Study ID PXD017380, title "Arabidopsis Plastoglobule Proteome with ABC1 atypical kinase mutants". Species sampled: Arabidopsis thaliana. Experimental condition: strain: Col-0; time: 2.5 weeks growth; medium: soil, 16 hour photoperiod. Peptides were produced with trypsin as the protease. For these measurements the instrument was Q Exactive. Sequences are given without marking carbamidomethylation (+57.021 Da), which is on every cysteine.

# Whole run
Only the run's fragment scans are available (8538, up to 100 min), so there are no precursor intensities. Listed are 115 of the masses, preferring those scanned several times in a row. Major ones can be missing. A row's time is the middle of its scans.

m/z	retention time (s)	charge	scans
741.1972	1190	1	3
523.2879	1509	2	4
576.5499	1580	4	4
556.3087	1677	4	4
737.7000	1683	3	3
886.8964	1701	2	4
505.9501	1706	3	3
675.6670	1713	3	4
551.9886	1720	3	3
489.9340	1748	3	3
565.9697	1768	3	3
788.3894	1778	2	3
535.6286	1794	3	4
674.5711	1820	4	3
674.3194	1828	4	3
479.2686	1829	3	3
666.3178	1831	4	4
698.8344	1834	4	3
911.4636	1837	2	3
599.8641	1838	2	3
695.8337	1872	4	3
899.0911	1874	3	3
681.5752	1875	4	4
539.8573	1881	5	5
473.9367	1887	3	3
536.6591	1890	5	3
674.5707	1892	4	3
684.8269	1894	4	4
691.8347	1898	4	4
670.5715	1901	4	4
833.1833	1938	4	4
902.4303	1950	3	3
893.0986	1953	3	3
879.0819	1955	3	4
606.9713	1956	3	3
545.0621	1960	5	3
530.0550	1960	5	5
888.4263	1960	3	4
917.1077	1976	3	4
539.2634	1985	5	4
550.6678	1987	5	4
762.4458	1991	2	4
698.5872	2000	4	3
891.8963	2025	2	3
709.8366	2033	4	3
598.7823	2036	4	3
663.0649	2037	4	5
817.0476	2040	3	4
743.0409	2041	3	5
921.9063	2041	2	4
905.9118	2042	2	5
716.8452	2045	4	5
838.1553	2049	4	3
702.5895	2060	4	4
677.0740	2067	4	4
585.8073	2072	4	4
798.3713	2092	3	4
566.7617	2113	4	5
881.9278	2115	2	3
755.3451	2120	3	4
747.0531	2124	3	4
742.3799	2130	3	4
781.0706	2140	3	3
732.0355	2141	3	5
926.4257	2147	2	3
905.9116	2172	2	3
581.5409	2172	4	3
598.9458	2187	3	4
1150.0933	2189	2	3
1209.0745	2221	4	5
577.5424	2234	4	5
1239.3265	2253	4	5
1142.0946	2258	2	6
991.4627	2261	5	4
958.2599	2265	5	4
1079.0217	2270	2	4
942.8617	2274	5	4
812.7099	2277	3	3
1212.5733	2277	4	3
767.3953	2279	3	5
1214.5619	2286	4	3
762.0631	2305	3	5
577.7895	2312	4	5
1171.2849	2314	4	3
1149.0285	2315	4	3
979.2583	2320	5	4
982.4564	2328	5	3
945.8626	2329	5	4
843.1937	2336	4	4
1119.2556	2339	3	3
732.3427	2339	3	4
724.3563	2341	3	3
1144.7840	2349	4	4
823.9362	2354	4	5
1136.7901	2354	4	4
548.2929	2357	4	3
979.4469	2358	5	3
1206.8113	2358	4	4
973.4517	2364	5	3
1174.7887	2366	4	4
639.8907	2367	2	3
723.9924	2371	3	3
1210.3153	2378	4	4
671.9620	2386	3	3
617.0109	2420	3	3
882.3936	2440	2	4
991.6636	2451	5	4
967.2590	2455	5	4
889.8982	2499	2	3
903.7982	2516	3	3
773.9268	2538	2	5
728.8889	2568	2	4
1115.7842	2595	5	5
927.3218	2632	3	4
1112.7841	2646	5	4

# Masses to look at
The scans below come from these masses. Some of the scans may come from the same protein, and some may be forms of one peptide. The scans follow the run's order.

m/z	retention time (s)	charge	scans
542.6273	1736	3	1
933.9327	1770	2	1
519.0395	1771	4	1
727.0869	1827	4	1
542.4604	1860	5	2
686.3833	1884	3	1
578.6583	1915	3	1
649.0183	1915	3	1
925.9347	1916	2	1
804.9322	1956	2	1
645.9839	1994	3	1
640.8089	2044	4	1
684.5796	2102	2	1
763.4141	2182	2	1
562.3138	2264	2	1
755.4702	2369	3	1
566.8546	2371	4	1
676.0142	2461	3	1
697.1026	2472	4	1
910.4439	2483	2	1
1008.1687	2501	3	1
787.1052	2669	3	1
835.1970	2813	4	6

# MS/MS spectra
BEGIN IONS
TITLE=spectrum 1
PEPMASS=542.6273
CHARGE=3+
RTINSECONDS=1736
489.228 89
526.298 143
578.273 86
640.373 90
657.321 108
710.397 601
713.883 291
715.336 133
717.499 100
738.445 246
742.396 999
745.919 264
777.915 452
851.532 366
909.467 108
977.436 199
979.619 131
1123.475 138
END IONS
Possible identities:
  AAGM[Oxidation]DGQKITYTLIK 0.99
Annotated peaks: 640.373 [y(11)++] | 710.397 [y(13)-CH4SO++] | 713.883 [y(12)++] | 738.445 [y(6)] | 742.396 [y(13)++] | 745.919 [y(14)-CH4SO++] | 777.915 [y(14)++] | 851.532 [y(7)] | 979.619 [y(8)]

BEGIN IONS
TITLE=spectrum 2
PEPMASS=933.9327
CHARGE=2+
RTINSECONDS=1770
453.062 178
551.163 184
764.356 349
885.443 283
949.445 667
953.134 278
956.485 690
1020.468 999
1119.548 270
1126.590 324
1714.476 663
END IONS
Possible identities:
  GTNSDTTAVAANVVM[Oxidation]DER 0.60
Annotated peaks: 764.356 [y(6)] | 885.443 [y(8)-CH4SO] | 949.445 [y(8)] | 956.485 [y(9)-CH4SO] | 1020.468 [y(9)] | 1119.548 [y(10)] | 1126.590 [y(11)-CH4SO]

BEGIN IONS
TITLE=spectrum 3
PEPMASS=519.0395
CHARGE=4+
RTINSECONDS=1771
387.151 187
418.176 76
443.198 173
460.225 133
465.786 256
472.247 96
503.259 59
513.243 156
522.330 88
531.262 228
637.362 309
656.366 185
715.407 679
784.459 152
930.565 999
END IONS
Possible identities:
  QAIM[Oxidation]AIGVDDIPSKETLKK 0.90
Annotated peaks: 387.151 [int GVDD] | 443.198 [b(4)-NH3] | 460.225 [b(4)] | 465.786 [y(8)++] | 522.330 [y(9)++] | 531.262 [b(5)] | 637.362 [y(11)++] | 656.366 [int PSKETL] | 715.407 [y(13)++] | 930.565 [y(8)]

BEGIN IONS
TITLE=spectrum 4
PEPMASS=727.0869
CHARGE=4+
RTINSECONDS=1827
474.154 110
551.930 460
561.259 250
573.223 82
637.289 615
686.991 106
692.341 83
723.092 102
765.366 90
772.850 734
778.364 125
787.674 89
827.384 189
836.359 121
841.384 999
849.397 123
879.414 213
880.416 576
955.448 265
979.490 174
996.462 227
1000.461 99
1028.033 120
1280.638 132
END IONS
Possible identities:
  FSTNRDDGSFRGFGHVEFASSEEAQK 0.60
Annotated peaks: 561.259 [b(15)+++] | 637.289 [b(17)+++] | 772.850 [b(14)++] | 778.364 [y(7)] | 836.359 [b(7)] | 841.384 [b(15)++] | 849.397 [y(8)] | 955.448 [b(17)++] | 996.462 [y(9)]

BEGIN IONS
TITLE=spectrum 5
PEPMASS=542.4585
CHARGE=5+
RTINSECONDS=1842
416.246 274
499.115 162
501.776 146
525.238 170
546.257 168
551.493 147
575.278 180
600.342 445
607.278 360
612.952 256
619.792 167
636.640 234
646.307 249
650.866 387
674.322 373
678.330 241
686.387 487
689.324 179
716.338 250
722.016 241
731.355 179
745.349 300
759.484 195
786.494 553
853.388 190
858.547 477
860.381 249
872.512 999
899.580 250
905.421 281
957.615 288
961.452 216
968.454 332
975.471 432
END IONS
Possible identities: unidentified

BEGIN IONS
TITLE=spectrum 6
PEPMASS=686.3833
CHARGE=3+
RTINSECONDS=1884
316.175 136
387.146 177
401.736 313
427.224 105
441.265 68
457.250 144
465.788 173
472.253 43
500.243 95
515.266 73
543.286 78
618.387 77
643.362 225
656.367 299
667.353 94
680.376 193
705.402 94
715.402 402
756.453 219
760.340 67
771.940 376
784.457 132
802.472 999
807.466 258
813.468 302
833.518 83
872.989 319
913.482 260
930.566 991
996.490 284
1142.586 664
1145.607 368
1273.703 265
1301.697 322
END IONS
Against scan 3, this peptide measures about 16.00 Da lighter. The peaks in common include scan 3's y(8), y(8)++ and y(13)++. Moved by the same mass: that scan's b(5) to 515.266.
Possible identities:
  QAIMAIGVDDIPSKETLKK 0.90
Annotated peaks: 465.788 [y(8)++] | 515.266 [b(5)] | 618.387 [y(5)] | 656.367 [int PSKETL] | 667.353 [b(7)-H2O] | 680.376 [p-H2O+++] | 715.402 [y(13)++] | 756.453 [a(8)] | 771.940 [y(14)++] | 784.457 [b(8)] | 807.466 [y(15)++] | 833.518 [y(7)] | 872.989 [y(16)++] | 930.566 [y(8)] | 996.490 [b(10)-H2O] | 1273.703 [y(11)]

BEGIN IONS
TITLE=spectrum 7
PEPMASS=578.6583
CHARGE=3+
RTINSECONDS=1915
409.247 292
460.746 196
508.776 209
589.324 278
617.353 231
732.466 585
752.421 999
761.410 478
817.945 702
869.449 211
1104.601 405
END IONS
Possible identities:
  VMGTLKDQEPLIVYK 0.90
Annotated peaks: 409.247 [y(3)] | 732.466 [y(6)] | 752.421 [y(13)++] | 817.945 [y(14)++] | 1104.601 [y(9)]

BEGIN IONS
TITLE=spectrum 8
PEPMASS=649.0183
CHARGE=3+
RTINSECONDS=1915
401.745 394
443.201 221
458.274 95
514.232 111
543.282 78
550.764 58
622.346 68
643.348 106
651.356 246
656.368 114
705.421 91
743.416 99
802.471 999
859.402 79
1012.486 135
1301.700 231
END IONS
Compared with scan 3, this peptide measures about 128.10 Da lighter. Moved by the same mass, divided by the ion's charge: that scan's y(8) to 802.471 (y(7) here), y(8)++ to 401.745 (y(7)++ here), y(9)++ to 458.274 (y(8)++ here), y(13)++ to 651.356 (y(12)++ here).
Possible identities:
  QAIM[Oxidation]AIGVDDIPSKETLK 0.90
Annotated peaks: 401.745 [y(7)++] | 443.201 [b(4)-NH3] | 458.274 [y(8)++] | 514.232 [b(5)-NH3] | 543.282 [int PSKET] | 643.348 [p-NH3+++] | 651.356 [y(12)++] | 656.368 [int PSKETL] | 705.421 [y(6)] | 743.416 [y(14)++] | 802.471 [y(7)] | 1012.486 [b(10)-H2O] | 1301.700 [y(12)]

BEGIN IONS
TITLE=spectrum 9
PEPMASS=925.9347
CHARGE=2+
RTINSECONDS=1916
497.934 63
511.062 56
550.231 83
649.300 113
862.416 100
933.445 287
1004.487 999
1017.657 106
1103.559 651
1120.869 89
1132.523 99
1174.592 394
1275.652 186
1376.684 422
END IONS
Possible identities:
  GTNSDTTAVAANVVMDER 0.99
Annotated peaks: 550.231 [y(4)] | 649.300 [y(5)] | 862.416 [y(7)] | 933.445 [y(8)] | 1004.487 [y(9)] | 1103.559 [y(10)] | 1174.592 [y(11)] | 1275.652 [y(12)] | 1376.684 [y(13)]

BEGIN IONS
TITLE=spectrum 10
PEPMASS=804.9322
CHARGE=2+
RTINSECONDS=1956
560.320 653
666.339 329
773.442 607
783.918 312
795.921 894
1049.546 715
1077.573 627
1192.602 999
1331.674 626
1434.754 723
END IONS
Possible identities:
  IFRDQFLEASGVAR 0.90
Annotated peaks: 560.320 [y(6)] | 666.339 [y(12)-NH3++] | 795.921 [p-H2O++] | 1049.546 [b(8)] | 1077.573 [y(10)] | 1192.602 [y(11)] | 1331.674 [y(12)-NH3] | 1434.754 [b(13)]

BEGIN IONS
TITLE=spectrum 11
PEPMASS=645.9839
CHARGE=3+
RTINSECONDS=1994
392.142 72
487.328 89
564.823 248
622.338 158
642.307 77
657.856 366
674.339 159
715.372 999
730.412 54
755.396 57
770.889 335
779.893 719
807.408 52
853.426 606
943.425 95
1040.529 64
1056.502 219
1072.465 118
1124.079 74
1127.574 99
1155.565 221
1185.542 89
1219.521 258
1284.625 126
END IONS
Possible identities:
  ETFEDADERLGADIVQK 0.99
Annotated peaks: 487.328 [y(4)] | 564.823 [y(10)++] | 622.338 [y(11)++] | 657.856 [y(12)++] | 715.372 [y(13)++] | 730.412 [y(7)] | 770.889 [y(14)-H2O++] | 779.893 [y(14)++] | 853.426 [y(15)++]

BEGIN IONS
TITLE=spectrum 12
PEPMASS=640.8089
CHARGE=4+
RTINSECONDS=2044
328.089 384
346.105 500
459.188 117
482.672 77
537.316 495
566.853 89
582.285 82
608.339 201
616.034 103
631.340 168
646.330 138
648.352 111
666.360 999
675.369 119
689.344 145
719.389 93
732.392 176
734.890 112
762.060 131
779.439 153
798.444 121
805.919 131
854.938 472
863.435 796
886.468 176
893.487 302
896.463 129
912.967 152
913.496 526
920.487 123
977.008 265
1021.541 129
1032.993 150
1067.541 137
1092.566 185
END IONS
Possible identities:
  ESM[Oxidation]LEEVDFNKEAQNIESFKR via the M+1 peak 0.99
Annotated peaks: 346.105 [b(3)-H2O] | 459.188 [b(4)-H2O] | 537.316 [y(4)] | 648.352 [y(5)-H2O] | 666.360 [y(5)] | 675.369 [y(11)++] | 732.392 [y(12)++] | 779.439 [y(6)] | 805.919 [y(13)++] | 863.435 [y(14)++] | 893.487 [y(7)] | 912.967 [y(15)++] | 1021.541 [y(8)] | 1032.993 [y(17)-H2O++]

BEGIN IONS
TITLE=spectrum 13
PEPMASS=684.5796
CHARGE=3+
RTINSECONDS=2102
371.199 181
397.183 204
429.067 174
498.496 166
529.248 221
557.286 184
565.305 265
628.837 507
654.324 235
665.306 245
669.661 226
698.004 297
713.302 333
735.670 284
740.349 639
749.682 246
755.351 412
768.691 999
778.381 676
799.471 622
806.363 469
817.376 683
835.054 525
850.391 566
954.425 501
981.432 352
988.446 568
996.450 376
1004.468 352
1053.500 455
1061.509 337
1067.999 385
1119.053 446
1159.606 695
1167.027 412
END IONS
Possible identities: unknown

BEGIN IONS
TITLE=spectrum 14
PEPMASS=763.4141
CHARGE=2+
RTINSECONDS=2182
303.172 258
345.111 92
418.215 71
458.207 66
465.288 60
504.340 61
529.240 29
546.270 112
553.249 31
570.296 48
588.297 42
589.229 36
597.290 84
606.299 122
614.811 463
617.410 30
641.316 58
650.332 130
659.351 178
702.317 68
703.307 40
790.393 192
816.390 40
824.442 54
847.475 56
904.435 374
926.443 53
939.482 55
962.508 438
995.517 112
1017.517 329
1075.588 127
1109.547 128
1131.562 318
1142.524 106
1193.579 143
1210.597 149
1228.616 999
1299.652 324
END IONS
Possible identities:
  LLAPNLNMLQDQR 0.99
Annotated peaks: 529.240 [y(4)-NH3] | 546.270 [y(4)] | 606.299 [y(10)-NH3++] | 614.811 [y(10)++] | 650.332 [y(11)++] | 659.351 [y(5)] | 790.393 [y(6)] | 904.435 [y(7)] | 1017.517 [y(8)] | 1131.562 [y(9)] | 1210.597 [y(10)-H2O] | 1228.616 [y(10)] | 1299.652 [y(11)]

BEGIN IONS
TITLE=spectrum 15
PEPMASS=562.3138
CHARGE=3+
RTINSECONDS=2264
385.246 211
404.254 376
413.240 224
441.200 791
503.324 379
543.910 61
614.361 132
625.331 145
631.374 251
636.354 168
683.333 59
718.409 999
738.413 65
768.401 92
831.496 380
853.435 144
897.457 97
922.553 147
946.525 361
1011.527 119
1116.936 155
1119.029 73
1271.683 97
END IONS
Possible identities: not identified

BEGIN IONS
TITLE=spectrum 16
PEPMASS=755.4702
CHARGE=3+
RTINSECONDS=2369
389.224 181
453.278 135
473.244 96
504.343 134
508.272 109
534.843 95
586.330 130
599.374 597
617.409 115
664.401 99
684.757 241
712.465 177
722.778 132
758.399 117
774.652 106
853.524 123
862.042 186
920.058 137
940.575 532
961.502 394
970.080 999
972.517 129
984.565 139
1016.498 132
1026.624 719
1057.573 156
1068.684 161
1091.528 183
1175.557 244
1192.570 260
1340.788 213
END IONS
Possible identities:
  VLITDQKITAIKDIIPILEK 0.90
Annotated peaks: 534.843 [y(9)++] | 599.374 [y(5)] | 712.465 [y(6)] | 853.524 [y(15)-NH3++] | 862.042 [y(15)++] | 940.575 [y(8)] | 970.080 [y(17)++] | 1026.624 [y(18)++]

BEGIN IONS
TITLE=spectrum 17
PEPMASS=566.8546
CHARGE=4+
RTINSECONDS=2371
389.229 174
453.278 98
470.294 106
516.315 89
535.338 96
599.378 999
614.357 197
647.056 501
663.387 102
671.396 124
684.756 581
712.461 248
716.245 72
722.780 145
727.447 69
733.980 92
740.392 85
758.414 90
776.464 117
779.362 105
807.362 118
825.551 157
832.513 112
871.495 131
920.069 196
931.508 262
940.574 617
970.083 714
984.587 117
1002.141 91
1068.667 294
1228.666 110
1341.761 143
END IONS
The same neutral mass as scan 16, at another charge and at about the same time. Recurring here: that scan's y(5), y(6), y(8) and y(17)++.
Possible identities:
  VLITDQKITAIKDIIPILEK 0.90
Annotated peaks: 599.378 [y(5)] | 647.056 [y(17)+++] | 684.756 [y(18)+++] | 712.461 [y(6)] | 825.551 [y(7)] | 940.574 [y(8)] | 970.083 [y(17)++] | 1068.667 [y(9)]

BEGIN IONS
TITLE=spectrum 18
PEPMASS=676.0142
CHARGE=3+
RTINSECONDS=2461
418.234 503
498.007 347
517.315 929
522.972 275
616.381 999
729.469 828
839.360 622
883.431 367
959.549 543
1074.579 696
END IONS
Possible identities:
  M[Oxidation]FSSIQELDTEIVVATAR 0.90
Annotated peaks: 418.234 [y(4)] | 517.315 [y(5)] | 616.381 [y(6)] | 729.469 [y(7)] | 839.360 [b(7)] | 959.549 [y(9)] | 1074.579 [y(10)]

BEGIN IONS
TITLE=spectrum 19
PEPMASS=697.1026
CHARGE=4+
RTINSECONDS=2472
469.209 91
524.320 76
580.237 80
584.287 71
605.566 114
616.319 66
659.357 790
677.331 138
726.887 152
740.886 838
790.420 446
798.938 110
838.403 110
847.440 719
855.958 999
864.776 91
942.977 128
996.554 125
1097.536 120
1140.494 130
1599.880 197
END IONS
Possible identities: no peptide assigned

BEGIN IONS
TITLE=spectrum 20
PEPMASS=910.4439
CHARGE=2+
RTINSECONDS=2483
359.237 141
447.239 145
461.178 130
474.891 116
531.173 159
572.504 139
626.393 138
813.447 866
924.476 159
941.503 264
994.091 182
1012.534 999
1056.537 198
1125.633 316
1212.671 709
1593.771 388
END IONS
Possible identities:
  TDDFESLAQPLEDIAR 0.90
Annotated peaks: 359.237 [y(3)] | 813.447 [y(7)] | 924.476 [y(8)-NH3] | 941.503 [y(8)] | 1012.534 [y(9)] | 1125.633 [y(10)] | 1212.671 [y(11)]

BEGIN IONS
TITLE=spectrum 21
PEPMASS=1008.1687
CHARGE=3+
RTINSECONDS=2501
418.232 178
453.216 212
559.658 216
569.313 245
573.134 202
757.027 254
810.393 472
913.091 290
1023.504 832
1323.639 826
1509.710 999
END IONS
Possible identities:
  QVDQPGM[Oxidation]IGTVGSILGESNVNVNFMSVGR via the M+1 peak 0.55
Annotated peaks: 453.216 [b(4)-H2O] | 810.393 [y(7)] | 1023.504 [y(9)] | 1323.639 [y(12)] | 1509.710 [y(14)]

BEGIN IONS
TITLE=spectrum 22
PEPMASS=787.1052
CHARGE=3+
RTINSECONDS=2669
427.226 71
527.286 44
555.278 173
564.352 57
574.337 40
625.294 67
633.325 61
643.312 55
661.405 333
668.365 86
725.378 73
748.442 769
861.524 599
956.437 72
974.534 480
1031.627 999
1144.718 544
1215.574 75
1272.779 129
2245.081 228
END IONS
Possible identities:
  STSASGGLPSELQLGLLSPLYLR 0.90
Annotated peaks: 555.278 [int PSELQ] | 564.352 [y(4)] | 643.312 [b(8)-H2O] | 661.405 [y(5)] | 668.365 [int PSELQL] | 748.442 [y(6)] | 861.524 [y(7)] | 956.437 [b(11)-H2O] | 1031.627 [y(9)] | 1144.718 [y(10)] | 1215.574 [b(13)] | 1272.779 [y(11)]

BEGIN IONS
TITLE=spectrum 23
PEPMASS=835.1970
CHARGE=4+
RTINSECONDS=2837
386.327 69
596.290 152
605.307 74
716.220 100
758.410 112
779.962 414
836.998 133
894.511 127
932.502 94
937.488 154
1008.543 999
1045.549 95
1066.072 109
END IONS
Possible identities:
  IITHPNFNGNTLDNDIM[Oxidation]LIK[Label:13C(6)]LSSPATLNSR[Label:13C(6)] 0.45
Annotated peaks: 596.290 [b(11)-H2O++] | 605.307 [b(11)++] | 779.962 [y(14)++] | 937.488 [b(8)] | 1008.543 [y(18)++]

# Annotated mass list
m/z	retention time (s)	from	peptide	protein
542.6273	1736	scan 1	AAGM[Oxidation]DGQKITYTLIK	VHA-A
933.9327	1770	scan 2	GTNSDTTAVAANVVM[Oxidation]DER (uncertain)	At5g05200, if the peptide is right
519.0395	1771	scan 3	QAIM[Oxidation]AIGVDDIPSKETLKK	PGDH1
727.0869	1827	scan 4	FSTNRDDGSFRGFGHVEFASSEEAQK (uncertain)	NUCL1, if the peptide is right
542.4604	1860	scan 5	unknown	-
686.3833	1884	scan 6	QAIMAIGVDDIPSKETLKK	PGDH1
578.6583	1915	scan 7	VMGTLKDQEPLIVYK	FLA2
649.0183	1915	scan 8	QAIM[Oxidation]AIGVDDIPSKETLK	PGDH1
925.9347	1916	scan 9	GTNSDTTAVAANVVMDER	At5g05200
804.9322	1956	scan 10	IFRDQFLEASGVAR	phosphoglucomutase (alpha-D-glucose-1,6-bisphosphate-dependent) (Q9SSL0)
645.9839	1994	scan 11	ETFEDADERLGADIVQK	CPN60A1
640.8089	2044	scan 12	ESM[Oxidation]LEEVDFNKEAQNIESFKR via the M+1 peak	At5g05200
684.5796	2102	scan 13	unknown	-
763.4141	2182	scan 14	LLAPNLNMLQDQR	At5g05200
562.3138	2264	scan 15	unknown	-
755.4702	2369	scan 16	VLITDQKITAIKDIIPILEK	CPN60A1
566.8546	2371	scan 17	VLITDQKITAIKDIIPILEK	CPN60A1
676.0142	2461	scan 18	M[Oxidation]FSSIQELDTEIVVATAR	At5g05200
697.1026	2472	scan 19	unknown	-
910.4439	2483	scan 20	TDDFESLAQPLEDIAR	PDIL1-6
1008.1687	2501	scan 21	QVDQPGM[Oxidation]IGTVGSILGESNVNVNFMSVGR via the M+1 peak (uncertain)	PGDH1, if the peptide is right
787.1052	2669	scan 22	STSASGGLPSELQLGLLSPLYLR	At5g05200
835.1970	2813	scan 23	IITHPNFNGNTLDNDIM[Oxidation]LIK[Label:13C(6)]LSSPATLNSR[Label:13C(6)] (only a guess)	Trypsin (P00761) of Sus scrofa, a contaminant, if the peptide is right

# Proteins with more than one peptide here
- Scans 3, 6 and 8: 2 peptides of D-3-phosphoglycerate dehydrogenase 1, chloroplastic (PGDH1, O49485). These scans cover residues 570-588 of its 603 residues. Scan 21 may belong here too.
- Scans 9, 12, 14, 18 and 22: 5 peptides of Uncharacterized aarF domain-containing protein kinase At5g05200, chloroplastic (At5g05200, Q9ASX5). These scans cover residues 108-130, 269-289, 436-471 and 511-523 of its 540 residues. Scan 2 may belong here too.
- Scans 11, 16 and 17: 2 peptides of Chaperonin 60 subunit alpha 1, chloroplastic (CPN60A1, P21238). These scans cover residues 264-283 and 475-491 of its 586 residues.